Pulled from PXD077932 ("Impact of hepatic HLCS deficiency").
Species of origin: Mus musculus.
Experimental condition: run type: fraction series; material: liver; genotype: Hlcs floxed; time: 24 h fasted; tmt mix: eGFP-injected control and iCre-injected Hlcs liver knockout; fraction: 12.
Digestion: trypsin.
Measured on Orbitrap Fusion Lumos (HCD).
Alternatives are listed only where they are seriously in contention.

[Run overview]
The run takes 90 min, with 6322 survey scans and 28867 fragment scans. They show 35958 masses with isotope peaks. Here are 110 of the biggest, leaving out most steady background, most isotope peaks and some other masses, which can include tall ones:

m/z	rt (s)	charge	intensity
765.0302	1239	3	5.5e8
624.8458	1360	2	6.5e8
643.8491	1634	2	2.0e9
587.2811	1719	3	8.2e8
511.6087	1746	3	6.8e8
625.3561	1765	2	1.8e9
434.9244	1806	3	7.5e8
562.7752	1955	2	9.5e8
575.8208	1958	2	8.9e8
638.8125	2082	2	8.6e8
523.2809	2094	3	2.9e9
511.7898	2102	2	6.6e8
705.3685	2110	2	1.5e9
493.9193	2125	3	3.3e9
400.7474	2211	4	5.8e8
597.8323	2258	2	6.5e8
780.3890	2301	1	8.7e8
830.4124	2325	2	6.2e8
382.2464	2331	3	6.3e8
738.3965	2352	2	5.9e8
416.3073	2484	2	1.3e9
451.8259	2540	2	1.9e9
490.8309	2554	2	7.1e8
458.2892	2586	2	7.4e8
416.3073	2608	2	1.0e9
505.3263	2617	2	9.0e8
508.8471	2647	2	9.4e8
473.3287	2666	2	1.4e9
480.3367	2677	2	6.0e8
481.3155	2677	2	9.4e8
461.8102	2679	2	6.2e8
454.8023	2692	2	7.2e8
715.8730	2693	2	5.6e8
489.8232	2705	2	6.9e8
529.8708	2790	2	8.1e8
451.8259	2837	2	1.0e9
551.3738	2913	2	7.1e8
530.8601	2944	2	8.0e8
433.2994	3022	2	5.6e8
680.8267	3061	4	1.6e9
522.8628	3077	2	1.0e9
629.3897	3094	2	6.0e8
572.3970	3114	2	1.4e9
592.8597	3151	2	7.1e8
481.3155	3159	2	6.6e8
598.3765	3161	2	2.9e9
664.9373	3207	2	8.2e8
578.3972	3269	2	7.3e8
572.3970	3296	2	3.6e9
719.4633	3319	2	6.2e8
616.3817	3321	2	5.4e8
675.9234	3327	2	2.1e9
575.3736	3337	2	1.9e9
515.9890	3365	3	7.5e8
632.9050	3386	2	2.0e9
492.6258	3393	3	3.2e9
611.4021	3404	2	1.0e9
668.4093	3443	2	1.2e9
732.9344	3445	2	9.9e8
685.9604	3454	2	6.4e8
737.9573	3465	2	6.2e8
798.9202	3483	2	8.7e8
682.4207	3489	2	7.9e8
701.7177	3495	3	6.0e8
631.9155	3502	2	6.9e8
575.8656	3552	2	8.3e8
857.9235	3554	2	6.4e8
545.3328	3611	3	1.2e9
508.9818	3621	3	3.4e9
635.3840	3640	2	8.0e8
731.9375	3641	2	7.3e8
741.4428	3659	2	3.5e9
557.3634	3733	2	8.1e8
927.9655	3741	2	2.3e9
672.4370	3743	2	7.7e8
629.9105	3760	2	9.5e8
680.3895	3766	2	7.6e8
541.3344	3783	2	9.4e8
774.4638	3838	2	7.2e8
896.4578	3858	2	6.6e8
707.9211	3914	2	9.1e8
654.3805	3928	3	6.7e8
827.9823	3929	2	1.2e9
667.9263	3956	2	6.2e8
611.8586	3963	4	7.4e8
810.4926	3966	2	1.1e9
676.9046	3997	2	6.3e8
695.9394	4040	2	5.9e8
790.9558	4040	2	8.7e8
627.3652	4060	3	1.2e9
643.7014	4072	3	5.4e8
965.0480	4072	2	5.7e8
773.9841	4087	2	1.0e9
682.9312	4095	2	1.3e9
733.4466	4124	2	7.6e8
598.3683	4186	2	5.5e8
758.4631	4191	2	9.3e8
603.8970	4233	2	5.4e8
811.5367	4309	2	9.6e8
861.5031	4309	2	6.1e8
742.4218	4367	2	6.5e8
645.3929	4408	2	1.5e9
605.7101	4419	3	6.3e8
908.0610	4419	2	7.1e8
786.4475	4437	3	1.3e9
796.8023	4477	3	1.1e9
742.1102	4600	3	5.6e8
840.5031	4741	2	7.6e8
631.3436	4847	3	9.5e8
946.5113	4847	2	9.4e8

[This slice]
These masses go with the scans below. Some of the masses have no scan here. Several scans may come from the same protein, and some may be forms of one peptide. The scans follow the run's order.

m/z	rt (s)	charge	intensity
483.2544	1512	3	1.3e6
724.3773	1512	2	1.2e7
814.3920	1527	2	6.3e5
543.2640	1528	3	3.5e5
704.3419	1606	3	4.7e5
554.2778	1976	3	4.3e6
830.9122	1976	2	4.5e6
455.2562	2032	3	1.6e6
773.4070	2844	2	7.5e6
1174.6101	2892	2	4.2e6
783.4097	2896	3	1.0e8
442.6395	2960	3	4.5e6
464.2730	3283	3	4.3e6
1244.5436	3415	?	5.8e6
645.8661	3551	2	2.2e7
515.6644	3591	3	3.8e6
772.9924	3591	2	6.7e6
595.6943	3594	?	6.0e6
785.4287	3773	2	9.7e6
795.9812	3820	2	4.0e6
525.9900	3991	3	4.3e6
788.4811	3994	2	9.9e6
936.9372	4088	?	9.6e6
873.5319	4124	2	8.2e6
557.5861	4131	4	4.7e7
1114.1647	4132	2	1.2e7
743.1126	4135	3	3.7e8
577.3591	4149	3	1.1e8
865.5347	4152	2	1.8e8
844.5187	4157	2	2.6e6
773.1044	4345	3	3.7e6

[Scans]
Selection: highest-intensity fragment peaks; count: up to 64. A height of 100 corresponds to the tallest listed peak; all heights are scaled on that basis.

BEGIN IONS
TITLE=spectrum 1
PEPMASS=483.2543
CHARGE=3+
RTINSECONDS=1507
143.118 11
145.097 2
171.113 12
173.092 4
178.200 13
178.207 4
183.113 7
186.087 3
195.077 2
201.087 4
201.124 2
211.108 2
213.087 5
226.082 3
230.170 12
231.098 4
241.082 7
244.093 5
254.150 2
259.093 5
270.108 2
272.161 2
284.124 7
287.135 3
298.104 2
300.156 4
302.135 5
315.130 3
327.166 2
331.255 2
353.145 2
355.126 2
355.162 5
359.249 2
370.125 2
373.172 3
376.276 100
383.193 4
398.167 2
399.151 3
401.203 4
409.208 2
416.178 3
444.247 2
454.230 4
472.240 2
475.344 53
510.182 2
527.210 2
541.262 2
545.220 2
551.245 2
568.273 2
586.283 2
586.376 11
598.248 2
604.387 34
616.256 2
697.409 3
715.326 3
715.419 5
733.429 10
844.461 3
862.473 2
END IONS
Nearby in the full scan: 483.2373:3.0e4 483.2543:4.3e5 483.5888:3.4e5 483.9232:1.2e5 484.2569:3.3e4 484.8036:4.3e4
Best candidate: VAETANEEEVK[+229.1629], 0.99
Annotation: {"y1": 376.28, "y2": 475.34, "y3": 604.39, "y4": 733.43, "y5": 862.47, "b2": 171.11, "b3": 300.16, "b4": 401.20, "b5": 472.24, "b6": 586.28, "b7": 715.33, "y1-NH3": 359.25, "y3-H2O": 586.38, "y4-H2O": 715.42, "y5-H2O": 844.46, "b4-H2O": 383.19, "b5-H2O": 454.23, "b6-H2O": 568.27, "a2": 143.12, "a3": 272.16, "a5": 444.25, "internal TA-CO": 145.10, "internal TA": 173.09, "internal AN": 186.09, "internal AE": 201.09, "internal ET-H2O": 213.09, "internal NE-H2O": 226.08, "internal ET": 231.10, "internal EE-H2O": 241.08, "internal NE": 244.09, "internal EE": 259.09, "internal AET-H2O": 284.12, "internal TAN": 287.14, "internal AET": 302.14, "internal ANE": 315.13, "internal AETA": 373.17, "internal ETAN": 416.18, "intact tag": 230.17}

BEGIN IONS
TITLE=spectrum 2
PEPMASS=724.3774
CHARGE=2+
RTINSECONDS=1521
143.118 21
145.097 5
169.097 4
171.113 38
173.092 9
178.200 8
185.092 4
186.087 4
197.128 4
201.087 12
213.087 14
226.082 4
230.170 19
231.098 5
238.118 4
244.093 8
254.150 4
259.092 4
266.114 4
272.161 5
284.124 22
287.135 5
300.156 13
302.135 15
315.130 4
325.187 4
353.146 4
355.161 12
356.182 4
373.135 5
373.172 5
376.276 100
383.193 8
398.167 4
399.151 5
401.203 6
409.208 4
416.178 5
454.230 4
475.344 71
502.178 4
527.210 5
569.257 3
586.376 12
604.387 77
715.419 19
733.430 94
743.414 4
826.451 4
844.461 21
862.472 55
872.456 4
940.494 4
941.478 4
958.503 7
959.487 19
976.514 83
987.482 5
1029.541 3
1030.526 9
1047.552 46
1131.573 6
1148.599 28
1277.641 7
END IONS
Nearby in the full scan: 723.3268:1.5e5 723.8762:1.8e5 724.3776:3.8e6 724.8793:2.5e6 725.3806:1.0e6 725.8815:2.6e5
Same neutral mass as scan 1, at another charge and at about the same time. Shared peaks include scan 1's b2, b3, b4, y1, y2, y3, y4 and y5.
Best candidate: VAETANEEEVK[+229.1629], 0.99
Annotation: {"y1": 376.28, "y2": 475.34, "y3": 604.39, "y4": 733.43, "y5": 862.47, "y6": 976.51, "y7": 1047.55, "y8": 1148.60, "y9": 1277.64, "b2": 171.11, "b3": 300.16, "b4": 401.20, "y3-H2O": 586.38, "y4-H2O": 715.42, "y5-H2O": 844.46, "y6-H2O": 958.50, "y6-NH3": 959.49, "y7-H2O": 1029.54, "y7-NH3": 1030.53, "y8-NH3": 1131.57, "b4-H2O": 383.19, "b5-H2O": 454.23, "b6-NH3": 569.26, "a2": 143.12, "a3": 272.16, "internal TA-CO": 145.10, "internal TA": 173.09, "internal AN": 186.09, "internal AE": 201.09, "internal ET-H2O": 213.09, "internal NE-H2O": 226.08, "internal ET": 231.10, "internal NE": 244.09, "internal EE": 259.09, "internal AET-H2O": 284.12, "internal TAN": 287.14, "internal AET": 302.14, "internal ANE": 315.13, "internal NEE": 373.14, "internal AETA": 373.17, "internal ETAN": 416.18, "internal NEEE": 502.18, "intact tag": 230.17}

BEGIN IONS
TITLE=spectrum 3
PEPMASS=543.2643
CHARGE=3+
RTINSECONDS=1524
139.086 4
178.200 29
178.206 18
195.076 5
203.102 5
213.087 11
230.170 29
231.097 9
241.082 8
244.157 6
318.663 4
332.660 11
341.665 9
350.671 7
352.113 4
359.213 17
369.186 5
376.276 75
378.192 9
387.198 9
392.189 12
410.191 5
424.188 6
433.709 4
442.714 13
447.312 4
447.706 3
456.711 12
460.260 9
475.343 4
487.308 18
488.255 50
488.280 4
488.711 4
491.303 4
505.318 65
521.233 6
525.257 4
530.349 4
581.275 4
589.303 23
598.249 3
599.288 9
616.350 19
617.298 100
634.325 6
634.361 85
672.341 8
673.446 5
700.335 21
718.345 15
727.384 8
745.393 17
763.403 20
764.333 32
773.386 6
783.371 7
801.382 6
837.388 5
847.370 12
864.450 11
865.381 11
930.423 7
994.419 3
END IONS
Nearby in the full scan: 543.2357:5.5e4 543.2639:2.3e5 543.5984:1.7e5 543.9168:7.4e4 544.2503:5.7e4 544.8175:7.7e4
Best candidate: [+229.1629]-EEEM[+15.9949]TEEEK[+229.1629], 0.99
Annotation: {"y1": 376.28, "y2": 505.32, "y3": 634.36, "y4": 763.40, "y5": 864.45, "b1": 359.21, "b2": 488.26, "b3": 617.30, "b4": 764.33, "b5": 865.38, "b6": 994.42, "y2-H2O": 487.31, "y2-H2O++": 244.16, "y3-H2O": 616.35, "y4-H2O": 745.39, "b3-H2O": 599.29, "b4-CH4SO": 700.34, "b5-CH4SO": 801.38, "b5-H2O": 847.37, "b6-CH4SO": 930.42, "a2": 460.26, "a3": 589.30, "a5": 837.39, "internal TE-CO": 203.10, "internal TE-H2O": 213.09, "internal TE": 231.10, "intact tag": 230.17}

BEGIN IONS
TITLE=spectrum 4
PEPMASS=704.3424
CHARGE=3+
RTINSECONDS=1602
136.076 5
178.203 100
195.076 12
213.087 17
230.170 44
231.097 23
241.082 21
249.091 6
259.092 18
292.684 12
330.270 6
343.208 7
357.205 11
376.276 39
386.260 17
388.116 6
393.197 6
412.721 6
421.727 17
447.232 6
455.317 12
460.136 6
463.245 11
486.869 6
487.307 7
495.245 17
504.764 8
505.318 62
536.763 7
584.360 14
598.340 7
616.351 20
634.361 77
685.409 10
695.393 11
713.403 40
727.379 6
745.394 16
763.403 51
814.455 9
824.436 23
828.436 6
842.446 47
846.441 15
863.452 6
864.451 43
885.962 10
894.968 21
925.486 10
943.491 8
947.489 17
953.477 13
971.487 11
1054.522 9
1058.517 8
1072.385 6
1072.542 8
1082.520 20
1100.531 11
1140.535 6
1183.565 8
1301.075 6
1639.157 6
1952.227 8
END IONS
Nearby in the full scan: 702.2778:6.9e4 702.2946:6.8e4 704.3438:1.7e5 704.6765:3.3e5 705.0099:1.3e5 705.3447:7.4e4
Against scan 3, this peptide measures about 483.23 Da heavier. The peaks in common include that scan's y1, y2, y3, y4 and y5. Moved by the same mass: that scan's b1 to 842.45 (b5 here), b2 to 971.49 (b6 here), b3 to 1100.53 (b7 here).
Best candidate: EEPK[+229.1629]EEEM[+15.9949]TEEEK[+229.1629], 0.99
Annotation: {"y1": 376.28, "y2": 505.32, "y3": 634.36, "y4": 763.40, "y5": 864.45, "y7": 1140.54, "b2": 259.09, "b4": 713.40, "b4++": 357.21, "b5": 842.45, "b5++": 421.73, "b6": 971.49, "b7": 1100.53, "y2-H2O": 487.31, "y3-H2O": 616.35, "y4-H2O": 745.39, "y5-H2O": 846.44, "y6-CH4SO": 947.49, "b2-H2O": 241.08, "b4-H2O": 695.39, "b5-H2O": 824.44, "b5-H2O++": 412.72, "b6-H2O": 953.48, "b7-H2O": 1082.52, "b8-CH4SO": 1183.57, "a2": 231.10, "a4": 685.41, "a5": 814.46, "a6": 943.49, "a7": 1072.54, "internal M[+15.9949]T": 249.09, "internal PK[+229.1629]": 455.32, "internal EPK[+229.1629]": 584.36, "intact tag": 230.17}

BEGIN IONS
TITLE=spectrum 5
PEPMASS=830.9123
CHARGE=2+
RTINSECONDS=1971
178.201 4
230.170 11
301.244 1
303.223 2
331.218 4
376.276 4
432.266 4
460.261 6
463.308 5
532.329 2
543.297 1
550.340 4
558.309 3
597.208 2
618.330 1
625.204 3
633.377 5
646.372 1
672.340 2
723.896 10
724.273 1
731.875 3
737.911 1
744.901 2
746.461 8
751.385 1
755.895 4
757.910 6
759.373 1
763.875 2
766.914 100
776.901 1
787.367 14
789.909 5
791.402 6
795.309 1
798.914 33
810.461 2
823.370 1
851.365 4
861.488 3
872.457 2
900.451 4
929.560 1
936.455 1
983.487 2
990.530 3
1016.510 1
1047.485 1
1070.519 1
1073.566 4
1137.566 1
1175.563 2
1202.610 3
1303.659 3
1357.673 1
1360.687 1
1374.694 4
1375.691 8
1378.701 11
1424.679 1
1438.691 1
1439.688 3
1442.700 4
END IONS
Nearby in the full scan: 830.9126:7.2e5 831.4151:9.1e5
Best candidate: [+229.1629]-TEM[+15.9949]EDLM[+15.9949]SSK[+229.1629], 0.90
Annotation: {"y1": 376.28, "y2": 463.31, "y3": 550.34, "y5": 810.46, "b1": 331.22, "b2": 460.26, "b5": 851.37, "y3-H2O": 532.33, "y4-CH4SO": 633.38, "y5-CH4SO": 746.46, "y6-CH4SO": 861.49, "y7-CH4SO": 990.53, "y8-CH4SO": 1137.57, "b3-CH4SO": 543.30, "b4-CH4SO": 672.34, "b5-CH4SO": 787.37, "b6-CH4SO": 900.45, "b7-CH4SO": 1047.49, "a1": 303.22, "a2": 432.27, "a5": 823.37, "p-CH4SO++": 798.91, "intact tag": 230.17}

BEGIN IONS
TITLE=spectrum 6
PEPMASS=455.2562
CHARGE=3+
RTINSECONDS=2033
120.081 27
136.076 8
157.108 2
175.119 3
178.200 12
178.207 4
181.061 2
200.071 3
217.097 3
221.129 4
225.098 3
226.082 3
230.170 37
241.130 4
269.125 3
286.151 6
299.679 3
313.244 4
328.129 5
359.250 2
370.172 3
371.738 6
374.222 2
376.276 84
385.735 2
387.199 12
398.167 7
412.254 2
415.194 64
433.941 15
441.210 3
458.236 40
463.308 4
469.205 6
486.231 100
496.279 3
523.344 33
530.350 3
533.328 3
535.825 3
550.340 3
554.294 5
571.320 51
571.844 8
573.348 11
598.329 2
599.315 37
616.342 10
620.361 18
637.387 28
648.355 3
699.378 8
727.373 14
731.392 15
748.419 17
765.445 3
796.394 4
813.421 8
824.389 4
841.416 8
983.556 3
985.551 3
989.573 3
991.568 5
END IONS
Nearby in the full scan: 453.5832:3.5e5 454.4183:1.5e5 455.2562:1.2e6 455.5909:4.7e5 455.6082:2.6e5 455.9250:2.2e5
Best candidate: REEAIQNFK[+229.1629], 0.99
Annotation: {"y1": 376.28, "y2": 523.34, "y3": 637.39, "y4": 765.45, "b2": 286.15, "b3": 415.19, "b4": 486.23, "b5": 599.32, "b6": 727.37, "b7": 841.42, "y1-NH3": 359.25, "y3-NH3": 620.36, "y4-NH3": 748.42, "b2-NH3": 269.13, "b3-NH3": 398.17, "b4-NH3": 469.21, "b7-NH3": 824.39, "a3": 387.20, "a4": 458.24, "a5": 571.32, "a6": 699.38, "a7": 813.42, "F immonium": 120.08, "intact tag": 230.17}

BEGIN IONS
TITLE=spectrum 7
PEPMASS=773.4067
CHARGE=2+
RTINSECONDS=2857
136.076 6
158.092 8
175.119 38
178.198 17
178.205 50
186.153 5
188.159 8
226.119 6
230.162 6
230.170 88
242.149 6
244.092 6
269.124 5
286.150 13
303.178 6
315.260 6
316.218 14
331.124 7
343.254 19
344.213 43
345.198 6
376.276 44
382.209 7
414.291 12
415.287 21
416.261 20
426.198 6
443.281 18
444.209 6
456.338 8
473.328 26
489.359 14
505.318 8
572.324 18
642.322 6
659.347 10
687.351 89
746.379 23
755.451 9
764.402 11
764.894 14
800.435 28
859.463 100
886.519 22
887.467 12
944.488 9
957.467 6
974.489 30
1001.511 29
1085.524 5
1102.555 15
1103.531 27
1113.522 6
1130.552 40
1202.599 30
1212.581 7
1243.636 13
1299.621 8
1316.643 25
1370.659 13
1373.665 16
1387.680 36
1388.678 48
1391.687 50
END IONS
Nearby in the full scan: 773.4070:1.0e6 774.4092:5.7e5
Best candidate: [+229.1629]-NVEDLSGGELQR, 0.99
Annotation: {"y1": 175.12, "y2": 303.18, "y3": 416.26, "y6": 659.35, "y7": 746.38, "y8": 859.46, "y9": 974.49, "y10": 1103.53, "y11": 1202.60, "b1": 344.21, "b2": 443.28, "b3": 572.32, "b4": 687.35, "b5": 800.44, "b6": 887.47, "b7": 944.49, "b8": 1001.51, "b9": 1130.55, "b10": 1243.64, "y1-NH3": 158.09, "y2-NH3": 286.15, "y6-NH3": 642.32, "y9-NH3": 957.47, "y10-H2O": 1085.52, "b9-NH3": 1113.52, "a1": 316.22, "a2": 415.29, "a9": 1102.56, "p-H2O++": 764.40, "p-NH3++": 764.89, "internal LQ": 242.15, "internal GGE": 244.09, "internal SGGE": 331.12, "intact tag": 230.17}

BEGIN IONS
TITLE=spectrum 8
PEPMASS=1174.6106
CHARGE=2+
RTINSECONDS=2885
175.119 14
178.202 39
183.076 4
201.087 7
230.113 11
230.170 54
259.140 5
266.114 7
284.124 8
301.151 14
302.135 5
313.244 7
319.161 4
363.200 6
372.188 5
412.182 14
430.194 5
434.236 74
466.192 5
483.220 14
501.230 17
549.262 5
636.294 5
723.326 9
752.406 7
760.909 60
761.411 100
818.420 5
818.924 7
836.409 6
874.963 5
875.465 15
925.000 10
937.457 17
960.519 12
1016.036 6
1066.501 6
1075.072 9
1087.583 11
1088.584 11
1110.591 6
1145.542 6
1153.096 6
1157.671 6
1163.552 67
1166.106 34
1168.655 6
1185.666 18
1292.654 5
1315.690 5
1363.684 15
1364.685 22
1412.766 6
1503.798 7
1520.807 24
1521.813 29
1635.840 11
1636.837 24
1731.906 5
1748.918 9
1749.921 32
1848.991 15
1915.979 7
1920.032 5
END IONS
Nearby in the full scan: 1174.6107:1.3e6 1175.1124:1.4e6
Best candidate: EATQAVLDK[+229.1629]PETLSSDASTR, 0.99
Annotation: {"y1": 175.12, "y3": 363.20, "y4": 434.24, "y5": 549.26, "y6": 636.29, "y7": 723.33, "y8": 836.41, "y9": 937.46, "y10": 1066.50, "y11": 1163.55, "y12": 1520.81, "y12++": 760.91, "y13": 1635.84, "y13++": 818.42, "y14": 1748.92, "y14++": 874.96, "b2": 201.09, "b3": 302.14, "b4": 430.19, "b5": 501.23, "b9": 1185.67, "y2-NH3": 259.14, "y11-H2O": 1145.54, "y14-NH3": 1731.91, "b2-H2O": 183.08, "b3-H2O": 284.12, "b4-H2O": 412.18, "b5-H2O": 483.22, "a9": 1157.67, "p-NH3++": 1166.11, "internal TQ": 230.11, "internal ATQ": 301.15, "internal ATQA": 372.19, "intact tag": 230.17, "y12++ 13C": 761.41, "y13++ 13C": 818.92, "y12 13C": 1521.81}

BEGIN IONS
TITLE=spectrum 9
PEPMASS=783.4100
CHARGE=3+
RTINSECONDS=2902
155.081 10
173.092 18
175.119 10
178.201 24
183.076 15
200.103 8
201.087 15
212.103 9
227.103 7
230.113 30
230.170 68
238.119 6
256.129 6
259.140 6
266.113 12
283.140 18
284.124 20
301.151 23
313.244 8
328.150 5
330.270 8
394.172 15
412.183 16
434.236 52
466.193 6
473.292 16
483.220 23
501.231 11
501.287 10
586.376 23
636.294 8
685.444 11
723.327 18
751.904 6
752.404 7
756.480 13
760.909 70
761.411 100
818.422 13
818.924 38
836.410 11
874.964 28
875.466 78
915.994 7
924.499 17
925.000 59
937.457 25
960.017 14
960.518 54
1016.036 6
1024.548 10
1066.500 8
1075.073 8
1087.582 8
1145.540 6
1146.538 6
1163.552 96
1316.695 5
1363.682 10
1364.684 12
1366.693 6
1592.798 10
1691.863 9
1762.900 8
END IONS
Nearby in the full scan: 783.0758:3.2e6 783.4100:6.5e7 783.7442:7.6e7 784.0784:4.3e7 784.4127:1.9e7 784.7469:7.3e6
Same neutral mass as scan 8, in a different charge state and at about the same time. Recurring here: scan 8's y7, y8, y9, y10, y11, y12++, y13++ and y14++.
Best candidate: EATQAVLDK[+229.1629]PETLSSDASTR, 0.99
Annotation: {"y1": 175.12, "y4": 434.24, "y6": 636.29, "y7": 723.33, "y8": 836.41, "y9": 937.46, "y10": 1066.50, "y11": 1163.55, "y12++": 760.91, "y13++": 818.42, "y14++": 874.96, "y15++": 924.50, "y16++": 960.02, "b2": 201.09, "b5": 501.23, "y2-NH3": 259.14, "y11-H2O": 1145.54, "y12-H2O++": 751.90, "y15-NH3++": 915.99, "b2-H2O": 183.08, "b3-H2O": 284.12, "b4-H2O": 412.18, "b5-H2O": 483.22, "a2": 173.09, "internal QA": 200.10, "internal TQ-H2O": 212.10, "internal PE": 227.10, "internal TQ": 230.11, "internal ATQ-H2O": 283.14, "internal ATQ": 301.15, "internal PET": 328.15, "internal DK[+229.1629]": 473.29, "internal LDK[+229.1629]": 586.38, "internal VLDK[+229.1629]": 685.44, "intact tag": 230.17, "y12-H2O++ 13C": 752.40, "y12++ 13C": 761.41, "y11-H2O 13C": 1146.54}

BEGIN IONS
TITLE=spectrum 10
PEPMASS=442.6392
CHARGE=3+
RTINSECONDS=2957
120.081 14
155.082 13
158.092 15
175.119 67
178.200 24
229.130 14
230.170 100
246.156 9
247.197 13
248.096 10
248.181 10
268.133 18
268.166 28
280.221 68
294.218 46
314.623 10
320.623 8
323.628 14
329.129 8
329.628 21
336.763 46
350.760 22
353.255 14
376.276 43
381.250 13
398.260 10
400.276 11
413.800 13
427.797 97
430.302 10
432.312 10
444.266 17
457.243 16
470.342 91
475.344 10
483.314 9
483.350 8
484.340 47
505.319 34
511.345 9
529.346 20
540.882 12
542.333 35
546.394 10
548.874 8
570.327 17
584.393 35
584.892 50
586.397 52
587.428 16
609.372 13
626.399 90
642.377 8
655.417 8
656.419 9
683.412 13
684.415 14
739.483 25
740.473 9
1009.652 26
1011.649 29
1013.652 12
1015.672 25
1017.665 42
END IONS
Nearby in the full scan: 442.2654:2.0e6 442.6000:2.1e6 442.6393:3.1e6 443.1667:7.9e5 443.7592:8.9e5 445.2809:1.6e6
Best candidate: [+229.1629]-K[+229.1629]LPGIIAR, 0.99
Annotation: {"y1": 175.12, "y2": 246.16, "y5": 529.35, "y6": 626.40, "y7": 739.48, "b1": 587.43, "b1++": 294.22, "b2++": 350.76, "b4++": 427.80, "b5++": 484.34, "b6++": 540.88, "y1-NH3": 158.09, "y2-NH3": 229.13, "y6-NH3": 609.37, "internal LPG": 268.17, "internal LPGI": 381.25, "intact tag": 230.17}

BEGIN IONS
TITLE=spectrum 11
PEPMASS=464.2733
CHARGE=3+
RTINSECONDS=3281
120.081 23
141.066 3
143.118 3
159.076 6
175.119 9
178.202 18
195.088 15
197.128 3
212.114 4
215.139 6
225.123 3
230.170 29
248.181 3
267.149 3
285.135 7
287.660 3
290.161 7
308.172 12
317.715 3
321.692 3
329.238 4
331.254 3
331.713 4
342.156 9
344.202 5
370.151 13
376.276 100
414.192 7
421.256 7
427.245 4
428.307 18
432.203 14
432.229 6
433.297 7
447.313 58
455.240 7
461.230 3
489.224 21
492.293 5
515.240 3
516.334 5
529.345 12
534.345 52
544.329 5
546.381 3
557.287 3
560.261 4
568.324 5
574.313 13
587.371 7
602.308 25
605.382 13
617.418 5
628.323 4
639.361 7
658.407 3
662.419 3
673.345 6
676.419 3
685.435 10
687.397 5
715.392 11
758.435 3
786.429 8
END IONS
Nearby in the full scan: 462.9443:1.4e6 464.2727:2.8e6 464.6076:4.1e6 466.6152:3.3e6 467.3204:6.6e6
Best candidate: FFHGLLAASAK[+229.1629], 0.99
Annotation: {"y1": 376.28, "y2": 447.31, "y3": 534.35, "y4": 605.38, "y5": 676.42, "b3": 432.20, "b4": 489.22, "b5": 602.31, "b6": 715.39, "b7": 786.43, "y3-H2O": 516.33, "y4-H2O": 587.37, "y5-H2O": 658.41, "b3-H2O": 414.19, "a2": 267.15, "a4": 461.23, "a5": 574.31, "a6": 687.40, "a7": 758.44, "internal AS-H2O": 141.07, "internal AS": 159.08, "internal HG": 195.09, "internal FH": 285.14, "internal HGL": 308.17, "internal FHG": 342.16, "internal HGLL": 421.26, "internal FHGL": 455.24, "F immonium": 120.08, "intact tag": 230.17}

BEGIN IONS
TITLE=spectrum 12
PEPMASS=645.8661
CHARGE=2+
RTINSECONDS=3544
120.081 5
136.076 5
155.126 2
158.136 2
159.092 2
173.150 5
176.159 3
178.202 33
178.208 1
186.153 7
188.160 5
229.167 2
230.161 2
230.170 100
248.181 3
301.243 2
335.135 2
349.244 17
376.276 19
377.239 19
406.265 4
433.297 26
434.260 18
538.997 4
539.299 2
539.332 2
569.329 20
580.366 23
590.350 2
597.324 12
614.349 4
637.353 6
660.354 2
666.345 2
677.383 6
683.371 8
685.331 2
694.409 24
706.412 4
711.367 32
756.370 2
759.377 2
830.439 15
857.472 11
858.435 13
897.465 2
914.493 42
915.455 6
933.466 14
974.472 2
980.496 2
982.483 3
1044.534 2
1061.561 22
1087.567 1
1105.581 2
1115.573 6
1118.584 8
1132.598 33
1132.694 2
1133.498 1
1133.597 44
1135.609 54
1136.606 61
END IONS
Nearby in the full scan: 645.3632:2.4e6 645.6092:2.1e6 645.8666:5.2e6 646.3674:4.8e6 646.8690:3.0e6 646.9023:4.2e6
Best candidate: not identified

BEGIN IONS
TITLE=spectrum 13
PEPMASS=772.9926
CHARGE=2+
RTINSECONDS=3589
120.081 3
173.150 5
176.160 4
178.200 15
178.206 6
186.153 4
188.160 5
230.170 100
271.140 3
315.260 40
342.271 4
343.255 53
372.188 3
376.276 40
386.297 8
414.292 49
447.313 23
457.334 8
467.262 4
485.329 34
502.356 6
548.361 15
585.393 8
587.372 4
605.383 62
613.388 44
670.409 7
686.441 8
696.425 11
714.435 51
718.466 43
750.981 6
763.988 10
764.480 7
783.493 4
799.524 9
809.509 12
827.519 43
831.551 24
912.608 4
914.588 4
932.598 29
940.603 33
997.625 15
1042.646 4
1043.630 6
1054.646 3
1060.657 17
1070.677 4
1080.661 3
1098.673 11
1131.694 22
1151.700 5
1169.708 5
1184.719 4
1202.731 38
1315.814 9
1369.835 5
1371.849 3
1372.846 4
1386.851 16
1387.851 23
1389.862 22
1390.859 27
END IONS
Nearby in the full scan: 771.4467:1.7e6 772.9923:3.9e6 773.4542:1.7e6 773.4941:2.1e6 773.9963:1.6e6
Best candidate: [+229.1629]-IAAQTLLGTAK[+229.1629], 0.99
Annotation: {"y1": 376.28, "y2": 447.31, "y3": 548.36, "y4": 605.38, "y5": 718.47, "y6": 831.55, "y7": 932.60, "y8": 1060.66, "y9": 1131.69, "y10": 1202.73, "b1": 343.26, "b2": 414.29, "b3": 485.33, "b4": 613.39, "b5": 714.44, "b6": 827.52, "b7": 940.60, "b8": 997.63, "b9": 1098.67, "b10": 1169.71, "y4-H2O": 587.37, "y7-H2O": 914.59, "y8-H2O": 1042.65, "y8-NH3": 1043.63, "y10-H2O": 1184.72, "b5-H2O": 696.43, "b6-H2O": 809.51, "b9-H2O": 1080.66, "b10-H2O": 1151.70, "a1": 315.26, "a2": 386.30, "a3": 457.33, "a4": 585.39, "a5": 686.44, "a6": 799.52, "a7": 912.61, "a9": 1070.68, "p-H2O++": 763.99, "p-NH3++": 764.48, "internal AAQ": 271.14, "internal AAQT": 372.19, "intact tag": 230.17}

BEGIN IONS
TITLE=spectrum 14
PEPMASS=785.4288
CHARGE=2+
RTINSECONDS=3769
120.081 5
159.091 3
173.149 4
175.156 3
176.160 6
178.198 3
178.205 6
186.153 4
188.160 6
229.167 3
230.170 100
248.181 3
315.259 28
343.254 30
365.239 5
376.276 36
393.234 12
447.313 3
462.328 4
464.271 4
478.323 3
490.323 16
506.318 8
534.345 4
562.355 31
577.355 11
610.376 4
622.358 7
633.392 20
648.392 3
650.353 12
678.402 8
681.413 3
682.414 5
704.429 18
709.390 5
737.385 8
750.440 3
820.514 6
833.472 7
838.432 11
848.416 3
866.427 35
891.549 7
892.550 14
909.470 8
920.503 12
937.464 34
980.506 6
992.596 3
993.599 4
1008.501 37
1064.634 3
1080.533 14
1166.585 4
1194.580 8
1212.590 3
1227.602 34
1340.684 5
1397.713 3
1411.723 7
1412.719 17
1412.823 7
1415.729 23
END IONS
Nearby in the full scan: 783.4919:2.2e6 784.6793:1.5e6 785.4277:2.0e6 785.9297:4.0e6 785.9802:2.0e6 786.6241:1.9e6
Best candidate: [+229.1629]-IFC[+57.0215]SEAAWK[+229.1629], 0.99
Annotation: {"y1": 376.28, "y2": 562.36, "y3": 633.39, "y4": 704.43, "y5": 833.47, "y6": 920.50, "y7": 1080.53, "y8": 1227.60, "b1": 343.25, "b2": 490.32, "b3": 650.35, "b4": 737.39, "b5": 866.43, "b6": 937.46, "b7": 1008.50, "b8": 1194.58, "b5-H2O": 848.42, "a1": 315.26, "a2": 462.33, "a3": 622.36, "a4": 709.39, "a5": 838.43, "a6": 909.47, "a7": 980.51, "a8": 1166.59, "F immonium": 120.08, "W immonium": 159.09, "intact tag": 230.17}

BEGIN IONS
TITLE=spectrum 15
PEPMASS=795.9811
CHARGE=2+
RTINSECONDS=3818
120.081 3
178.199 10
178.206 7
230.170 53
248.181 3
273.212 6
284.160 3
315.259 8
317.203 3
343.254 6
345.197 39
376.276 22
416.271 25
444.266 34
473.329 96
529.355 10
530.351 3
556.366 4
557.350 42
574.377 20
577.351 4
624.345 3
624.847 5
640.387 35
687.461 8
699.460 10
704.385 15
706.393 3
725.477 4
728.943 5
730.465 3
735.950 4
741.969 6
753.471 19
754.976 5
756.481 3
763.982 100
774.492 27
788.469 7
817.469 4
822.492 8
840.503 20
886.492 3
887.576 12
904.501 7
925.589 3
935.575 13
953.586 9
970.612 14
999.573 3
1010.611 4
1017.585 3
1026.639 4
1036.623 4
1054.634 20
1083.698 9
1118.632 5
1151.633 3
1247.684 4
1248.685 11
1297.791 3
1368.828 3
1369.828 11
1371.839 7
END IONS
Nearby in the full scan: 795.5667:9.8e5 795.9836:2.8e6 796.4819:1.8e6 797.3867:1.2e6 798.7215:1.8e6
Best candidate: [+229.1629]-DVLM[+15.9949]ISLTPK[+229.1629], 0.99
Annotation: {"y1": 376.28, "y2": 473.33, "y3": 574.38, "y4": 687.46, "y5": 774.49, "y6": 887.58, "b1": 345.20, "b2": 444.27, "b3": 557.35, "b4": 704.39, "b5": 817.47, "b6": 904.50, "b7": 1017.59, "b8": 1118.63, "y3-H2O": 556.37, "y5-H2O": 756.48, "y7-CH4SO": 970.61, "y8-CH4SO": 1083.70, "b4-CH4SO": 640.39, "b5-CH4SO": 753.47, "b6-CH4SO": 840.50, "b6-H2O": 886.49, "b7-CH4SO": 953.59, "b7-H2O": 999.57, "b8-CH4SO": 1054.63, "a1": 317.20, "a2": 416.27, "a3": 529.36, "p-CH4SO++": 763.98, "intact tag": 230.17}

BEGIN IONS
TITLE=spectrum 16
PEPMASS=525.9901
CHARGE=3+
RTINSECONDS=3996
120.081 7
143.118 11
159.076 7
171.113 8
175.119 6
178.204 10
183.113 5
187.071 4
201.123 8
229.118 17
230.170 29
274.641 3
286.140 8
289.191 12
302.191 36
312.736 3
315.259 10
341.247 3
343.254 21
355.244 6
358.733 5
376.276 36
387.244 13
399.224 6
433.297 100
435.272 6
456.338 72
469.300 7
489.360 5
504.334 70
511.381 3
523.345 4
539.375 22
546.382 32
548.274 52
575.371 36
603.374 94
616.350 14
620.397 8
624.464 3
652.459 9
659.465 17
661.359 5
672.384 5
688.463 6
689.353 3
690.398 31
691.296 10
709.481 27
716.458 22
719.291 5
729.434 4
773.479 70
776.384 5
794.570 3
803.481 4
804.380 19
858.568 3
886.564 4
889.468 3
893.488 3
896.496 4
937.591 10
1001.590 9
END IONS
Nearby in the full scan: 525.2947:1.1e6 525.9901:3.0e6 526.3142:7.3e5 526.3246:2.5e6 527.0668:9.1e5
Best candidate: [+229.1629]-ILM[+15.9949]LGLDAAGK[+229.1629], 0.99
Annotation: {"y1": 376.28, "y2": 433.30, "y3": 504.33, "y4": 575.37, "y5": 690.40, "y6": 803.48, "b1": 343.25, "b2": 456.34, "b3": 603.37, "b4": 716.46, "b5": 773.48, "b6": 886.56, "b7": 1001.59, "y5-H2O": 672.38, "b3-CH4SO": 539.38, "b4-CH4SO": 652.46, "b5-CH4SO": 709.48, "b7-CH4SO": 937.59, "a1": 315.26, "a4": 688.46, "a6": 858.57, "internal LG-CO": 143.12, "internal DA-CO": 159.08, "internal LG": 171.11, "internal DA": 187.07, "internal LD-CO": 201.12, "internal LD": 229.12, "internal GLD": 286.14, "internal LGLD": 399.22, "intact tag": 230.17}

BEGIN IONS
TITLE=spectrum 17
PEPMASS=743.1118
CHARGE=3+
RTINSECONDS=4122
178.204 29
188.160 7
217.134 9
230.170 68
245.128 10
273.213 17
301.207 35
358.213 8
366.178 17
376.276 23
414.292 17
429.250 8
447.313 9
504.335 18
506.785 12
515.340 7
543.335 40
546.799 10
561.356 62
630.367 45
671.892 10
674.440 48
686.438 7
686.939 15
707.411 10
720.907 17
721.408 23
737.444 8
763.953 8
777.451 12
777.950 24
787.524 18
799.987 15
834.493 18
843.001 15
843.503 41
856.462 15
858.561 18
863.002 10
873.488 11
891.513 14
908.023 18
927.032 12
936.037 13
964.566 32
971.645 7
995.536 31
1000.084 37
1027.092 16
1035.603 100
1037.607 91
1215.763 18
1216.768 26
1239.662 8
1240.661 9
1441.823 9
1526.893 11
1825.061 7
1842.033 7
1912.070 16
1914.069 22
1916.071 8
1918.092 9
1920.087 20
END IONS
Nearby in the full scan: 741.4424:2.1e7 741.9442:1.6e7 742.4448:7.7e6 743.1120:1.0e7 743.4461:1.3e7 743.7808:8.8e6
Best candidate: [+229.1629]-ALESPERPFLAILGGAK[+229.1629], 0.99
Annotation: {"y1": 376.28, "y2": 447.31, "y3": 504.34, "y4": 561.36, "y5": 674.44, "y6": 787.52, "y7": 858.56, "y8": 971.65, "y10": 1215.76, "y11++": 686.44, "y14++": 843.00, "b1": 301.21, "b2": 414.29, "b3": 543.34, "b4": 630.37, "b6": 856.46, "b7++": 506.79, "b11++": 720.91, "b12++": 777.45, "y14-NH3++": 834.49, "b7-NH3": 995.54, "b8-NH3++": 546.80, "b9-NH3": 1239.66, "a1": 273.21, "a3": 515.34, "p-NH3+++": 737.44, "internal PF-CO": 217.13, "internal PF": 245.13, "internal PFL": 358.21, "internal PFLA": 429.25, "intact tag": 230.17, "b11++ 13C": 721.41, "y10 13C": 1216.77, "b9-NH3 13C": 1240.66}

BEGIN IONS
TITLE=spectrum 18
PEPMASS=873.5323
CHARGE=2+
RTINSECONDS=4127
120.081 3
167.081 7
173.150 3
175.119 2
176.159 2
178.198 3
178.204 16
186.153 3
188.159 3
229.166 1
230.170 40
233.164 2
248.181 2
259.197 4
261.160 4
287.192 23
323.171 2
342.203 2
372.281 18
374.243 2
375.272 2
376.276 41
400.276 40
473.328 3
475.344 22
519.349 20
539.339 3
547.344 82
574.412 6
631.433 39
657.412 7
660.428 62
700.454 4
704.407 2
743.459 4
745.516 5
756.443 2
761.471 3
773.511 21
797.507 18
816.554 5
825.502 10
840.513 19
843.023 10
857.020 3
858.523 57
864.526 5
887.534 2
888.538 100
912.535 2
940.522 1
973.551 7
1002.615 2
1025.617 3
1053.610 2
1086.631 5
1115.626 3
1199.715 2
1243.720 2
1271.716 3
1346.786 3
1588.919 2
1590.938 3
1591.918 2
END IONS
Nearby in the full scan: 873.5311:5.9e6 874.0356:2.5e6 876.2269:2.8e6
Best candidate: [+229.1629]-GLFIIDP[+15.9949]NGVVK[+229.1629], 0.30
Annotation: {"y1": 376.28, "y2": 475.34, "y3": 574.41, "y4": 631.43, "y6": 858.52, "y7": 973.55, "y8": 1086.63, "y9": 1199.72, "y10": 1346.79, "b1": 287.19, "b2": 400.28, "b3": 547.34, "b4": 660.43, "b5": 773.51, "b6": 888.54, "b8": 1115.63, "b10": 1271.72, "a1": 259.20, "a2": 372.28, "a3": 519.35, "a5": 745.52, "a10": 1243.72, "p-H2O++": 864.53, "internal LF-CO": 233.16, "internal LF": 261.16, "internal IID": 342.20, "internal LFI": 374.24, "F immonium": 120.08, "intact tag": 230.17}

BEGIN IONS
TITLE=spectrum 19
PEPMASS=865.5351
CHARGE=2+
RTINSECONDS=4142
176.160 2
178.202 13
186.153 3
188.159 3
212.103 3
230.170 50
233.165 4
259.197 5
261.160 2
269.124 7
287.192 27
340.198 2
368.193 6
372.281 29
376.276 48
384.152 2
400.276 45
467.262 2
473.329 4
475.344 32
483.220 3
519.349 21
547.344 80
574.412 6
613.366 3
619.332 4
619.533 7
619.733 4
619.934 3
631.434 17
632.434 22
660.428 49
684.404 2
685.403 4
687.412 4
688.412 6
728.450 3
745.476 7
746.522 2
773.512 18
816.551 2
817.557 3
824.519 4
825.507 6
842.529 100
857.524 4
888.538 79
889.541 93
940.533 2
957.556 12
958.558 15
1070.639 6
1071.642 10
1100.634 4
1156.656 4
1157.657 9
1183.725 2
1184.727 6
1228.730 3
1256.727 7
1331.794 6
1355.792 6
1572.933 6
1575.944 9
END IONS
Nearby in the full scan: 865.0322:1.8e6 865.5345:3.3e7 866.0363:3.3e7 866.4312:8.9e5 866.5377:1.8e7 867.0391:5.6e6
Best candidate: [+229.1629]-GLFIIDPNGVVK[+229.1629], 0.99
Annotation: {"y1": 376.28, "y2": 475.34, "y3": 574.41, "y4": 631.43, "y5": 745.48, "y6": 842.53, "y7": 957.56, "y8": 1070.64, "y9": 1183.73, "b1": 287.19, "b2": 400.28, "b3": 547.34, "b4": 660.43, "b5": 773.51, "b6": 888.54, "b9": 1156.66, "y5-NH3": 728.45, "y6-NH3": 825.51, "y7-NH3": 940.53, "a1": 259.20, "a2": 372.28, "a3": 519.35, "a4": 632.43, "internal PN": 212.10, "internal LF-CO": 233.17, "internal LF": 261.16, "internal PNG": 269.12, "internal PNGV": 368.19, "internal DPNG": 384.15, "internal PNGVV": 467.26, "intact tag": 230.17}

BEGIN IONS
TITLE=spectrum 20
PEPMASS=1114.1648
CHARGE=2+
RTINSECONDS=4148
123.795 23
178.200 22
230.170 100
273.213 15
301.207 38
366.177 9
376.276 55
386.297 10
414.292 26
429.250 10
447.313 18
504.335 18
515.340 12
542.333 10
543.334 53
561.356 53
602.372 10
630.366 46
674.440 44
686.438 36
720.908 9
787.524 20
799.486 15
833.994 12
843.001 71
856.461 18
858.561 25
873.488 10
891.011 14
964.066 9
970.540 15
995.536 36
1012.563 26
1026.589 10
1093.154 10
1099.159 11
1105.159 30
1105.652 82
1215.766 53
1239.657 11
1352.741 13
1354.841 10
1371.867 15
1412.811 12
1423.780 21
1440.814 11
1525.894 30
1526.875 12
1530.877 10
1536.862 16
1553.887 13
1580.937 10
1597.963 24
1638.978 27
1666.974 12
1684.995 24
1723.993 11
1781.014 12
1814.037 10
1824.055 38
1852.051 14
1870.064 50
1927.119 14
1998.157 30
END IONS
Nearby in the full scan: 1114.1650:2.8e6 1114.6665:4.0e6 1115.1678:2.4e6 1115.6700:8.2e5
Same neutral mass as scan 17, in a different charge state and at about the same time. Recurring here: that scan's y3, y4, y5, y6, y7, y10, y11++ and y14++.
Best candidate: [+229.1629]-ALESPERPFLAILGGAK[+229.1629], 0.99
Annotation: {"y1": 376.28, "y2": 447.31, "y3": 504.34, "y4": 561.36, "y5": 674.44, "y6": 787.52, "y7": 858.56, "y10": 1215.77, "y11": 1371.87, "y11++": 686.44, "y13": 1597.96, "y13++": 799.49, "y14": 1685.00, "y14++": 843.00, "y15": 1814.04, "y16": 1927.12, "y16++": 964.07, "b1": 301.21, "b2": 414.29, "b3": 543.33, "b4": 630.37, "b6": 856.46, "b7": 1012.56, "b11": 1440.81, "b11++": 720.91, "b12": 1553.89, "b13": 1666.97, "b13++": 833.99, "b14": 1723.99, "b15": 1781.01, "b15++": 891.01, "b16": 1852.05, "y11-NH3": 1354.84, "y13-NH3": 1580.94, "b7-NH3": 995.54, "b9-NH3": 1239.66, "b10-NH3": 1352.74, "b11-NH3": 1423.78, "b12-NH3": 1536.86, "a1": 273.21, "a2": 386.30, "a3": 515.34, "a4": 602.37, "a11": 1412.81, "a12": 1525.89, "a13": 1638.98, "a16": 1824.06, "p-H2O++": 1105.16, "p-NH3++": 1105.65, "internal PFLA": 429.25, "internal PFLAI": 542.33, "intact tag": 230.17}

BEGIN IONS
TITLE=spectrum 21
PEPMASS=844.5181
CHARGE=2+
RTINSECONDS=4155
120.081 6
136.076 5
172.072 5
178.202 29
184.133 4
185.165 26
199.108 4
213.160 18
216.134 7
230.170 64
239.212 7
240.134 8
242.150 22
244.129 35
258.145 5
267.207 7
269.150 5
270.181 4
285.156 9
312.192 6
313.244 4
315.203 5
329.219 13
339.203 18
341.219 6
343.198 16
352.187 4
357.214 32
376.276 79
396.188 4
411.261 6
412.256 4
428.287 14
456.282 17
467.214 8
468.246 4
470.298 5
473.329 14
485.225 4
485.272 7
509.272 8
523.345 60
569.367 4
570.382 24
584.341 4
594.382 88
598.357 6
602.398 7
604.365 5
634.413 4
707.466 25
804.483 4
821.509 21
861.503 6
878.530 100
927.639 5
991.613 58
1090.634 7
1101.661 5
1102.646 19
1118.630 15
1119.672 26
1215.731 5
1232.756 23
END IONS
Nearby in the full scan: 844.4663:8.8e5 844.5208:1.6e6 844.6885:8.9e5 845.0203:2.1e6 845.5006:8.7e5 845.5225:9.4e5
Best candidate: VISGVLQLGNIAFK[+229.1629], 0.99
Annotation: {"y1": 376.28, "y2": 523.35, "y3": 594.38, "y4": 707.47, "y5": 821.51, "y6": 878.53, "y7": 991.61, "y8": 1119.67, "y9": 1232.76, "b2": 213.16, "b4": 357.21, "b5": 456.28, "b6": 569.37, "y5-NH3": 804.48, "y6-NH3": 861.50, "y8-NH3": 1102.65, "y9-NH3": 1215.73, "b4-H2O": 339.20, "a2": 185.17, "a4": 329.22, "a5": 428.29, "internal GN": 172.07, "internal ISG-H2O": 240.13, "internal LQ": 242.15, "internal SGV": 244.13, "internal ISG": 258.15, "internal GVL": 270.18, "internal LGN": 285.16, "internal VLQ": 341.22, "internal LQLG": 412.26, "F immonium": 120.08, "intact tag": 230.17}

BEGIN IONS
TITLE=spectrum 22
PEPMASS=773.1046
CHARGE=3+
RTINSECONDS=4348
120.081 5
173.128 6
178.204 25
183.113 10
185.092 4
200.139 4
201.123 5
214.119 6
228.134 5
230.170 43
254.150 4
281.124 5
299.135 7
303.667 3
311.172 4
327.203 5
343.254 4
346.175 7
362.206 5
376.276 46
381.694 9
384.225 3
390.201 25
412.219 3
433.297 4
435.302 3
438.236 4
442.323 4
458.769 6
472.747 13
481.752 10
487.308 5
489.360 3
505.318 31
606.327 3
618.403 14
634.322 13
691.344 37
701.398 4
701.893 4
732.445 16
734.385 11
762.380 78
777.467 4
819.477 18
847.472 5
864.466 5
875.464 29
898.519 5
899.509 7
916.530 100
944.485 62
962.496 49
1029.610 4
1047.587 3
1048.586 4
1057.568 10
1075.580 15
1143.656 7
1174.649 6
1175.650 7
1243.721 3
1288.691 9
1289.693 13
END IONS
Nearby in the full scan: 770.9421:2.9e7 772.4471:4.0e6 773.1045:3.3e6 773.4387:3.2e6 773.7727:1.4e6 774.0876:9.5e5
Best candidate: [+229.1629]-C[+57.0215]PFGALSIVNLPSNLEK[+229.1629], 0.99
Annotation: {"y1": 376.28, "y2": 505.32, "y3": 618.40, "y4": 732.45, "y5": 819.48, "y6": 916.53, "y6++": 458.77, "y7": 1029.61, "y8": 1143.66, "b1": 390.20, "b3": 634.32, "b4": 691.34, "b5": 762.38, "b6": 875.46, "b7": 962.50, "b8": 1075.58, "b9": 1174.65, "b10": 1288.69, "y2-H2O": 487.31, "y6-H2O": 898.52, "y6-NH3": 899.51, "b7-H2O": 944.49, "b8-H2O": 1057.57, "a1": 362.21, "a3": 606.33, "a5": 734.39, "a6": 847.47, "a8": 1047.59, "internal LS-CO": 173.13, "internal LS-H2O": 183.11, "internal PS": 185.09, "internal NL-CO": 200.14, "internal LS": 201.12, "internal VN": 214.12, "internal NL": 228.13, "internal PSN-H2O": 281.12, "internal PSN": 299.14, "internal IVN": 327.20, "internal NLPS": 412.22, "F immonium": 120.08, "intact tag": 230.17, "a8 13C": 1048.59, "b9 13C": 1175.65, "b10 13C": 1289.69}

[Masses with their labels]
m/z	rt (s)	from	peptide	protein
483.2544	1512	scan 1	VAETANEEEVK[+229.1629]	Abce1
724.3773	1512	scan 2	VAETANEEEVK[+229.1629]	Abce1
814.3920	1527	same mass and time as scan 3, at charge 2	[+229.1629]-EEEM[+15.9949]TEEEK[+229.1629]	Tcerg1
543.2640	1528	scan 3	[+229.1629]-EEEM[+15.9949]TEEEK[+229.1629]	Tcerg1
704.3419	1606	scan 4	EEPK[+229.1629]EEEM[+15.9949]TEEEK[+229.1629]	Tcerg1
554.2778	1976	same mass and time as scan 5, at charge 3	[+229.1629]-TEM[+15.9949]EDLM[+15.9949]SSK[+229.1629]	Myh9
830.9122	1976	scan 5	[+229.1629]-TEM[+15.9949]EDLM[+15.9949]SSK[+229.1629]	Myh9
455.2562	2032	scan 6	REEAIQNFK[+229.1629]	Tcerg1
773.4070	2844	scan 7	[+229.1629]-NVEDLSGGELQR	Abce1
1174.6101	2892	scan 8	EATQAVLDK[+229.1629]PETLSSDASTR	Acadvl
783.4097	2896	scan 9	EATQAVLDK[+229.1629]PETLSSDASTR	Acadvl
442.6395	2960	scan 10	[+229.1629]-K[+229.1629]LPGIIAR	Hnmt
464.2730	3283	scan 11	FFHGLLAASAK[+229.1629]	Hnmt
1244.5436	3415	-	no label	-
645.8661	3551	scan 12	no label	-
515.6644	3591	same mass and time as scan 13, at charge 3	[+229.1629]-IAAQTLLGTAK[+229.1629]	Pycr3
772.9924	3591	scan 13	[+229.1629]-IAAQTLLGTAK[+229.1629]	Pycr3
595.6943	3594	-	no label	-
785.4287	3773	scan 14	[+229.1629]-IFC[+57.0215]SEAAWK[+229.1629]	Acadvl
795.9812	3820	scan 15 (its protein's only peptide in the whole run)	[+229.1629]-DVLM[+15.9949]ISLTPK[+229.1629]	Ighg2b (rests on one peptide)
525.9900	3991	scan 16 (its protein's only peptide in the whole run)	[+229.1629]-ILM[+15.9949]LGLDAAGK[+229.1629]	Arf6 (rests on one peptide)
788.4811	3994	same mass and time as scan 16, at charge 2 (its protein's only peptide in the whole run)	[+229.1629]-ILM[+15.9949]LGLDAAGK[+229.1629]	Arf6 (rests on one peptide)
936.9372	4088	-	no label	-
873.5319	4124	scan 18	[+229.1629]-GLFIIDP[+15.9949]NGVVK[+229.1629] (only a guess)	Prdx3, if the peptide is right
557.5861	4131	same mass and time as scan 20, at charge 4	[+229.1629]-ALESPERPFLAILGGAK[+229.1629]	Pgk1
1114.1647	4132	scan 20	[+229.1629]-ALESPERPFLAILGGAK[+229.1629]	Pgk1
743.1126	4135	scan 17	[+229.1629]-ALESPERPFLAILGGAK[+229.1629]	Pgk1
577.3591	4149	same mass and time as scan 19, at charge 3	[+229.1629]-GLFIIDPNGVVK[+229.1629]	Prdx3
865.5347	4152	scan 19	[+229.1629]-GLFIIDPNGVVK[+229.1629]	Prdx3
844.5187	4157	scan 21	VISGVLQLGNIAFK[+229.1629]	Myh9
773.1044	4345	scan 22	[+229.1629]-C[+57.0215]PFGALSIVNLPSNLEK[+229.1629]	Abce1

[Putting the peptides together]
- Scans 1, 2, 7 and 22: 3 peptides of ATP-binding cassette sub-family E member 1 (Abce1, P61222). These scans cover residues 65-81, 213-224 and 333-343 of its 599 residues.
- Scans 3, 4 and 6: 3 peptides of Transcription elongation regulator 1 (Tcerg1, Q8CGF7). These scans cover residues 506-518 and 898-906 of its 1100 residues.
- Scans 5 and 21: 2 peptides of Myosin-9 (Myh9, Q8VDD5). These scans cover residues 342-355 and 1504-1513 of its 1960 residues.
- Scans 8, 9 and 14: 2 peptides of Very long-chain specific acyl-CoA dehydrogenase, mitochondrial (Acadvl, P50544). These scans cover residues 44-63 and 421-429 of its 656 residues.
- Scans 10 and 11: 2 peptides of Histamine N-methyltransferase (Hnmt, Q91VF2). These scans cover residues 39-46 and 158-168 of its 295 residues.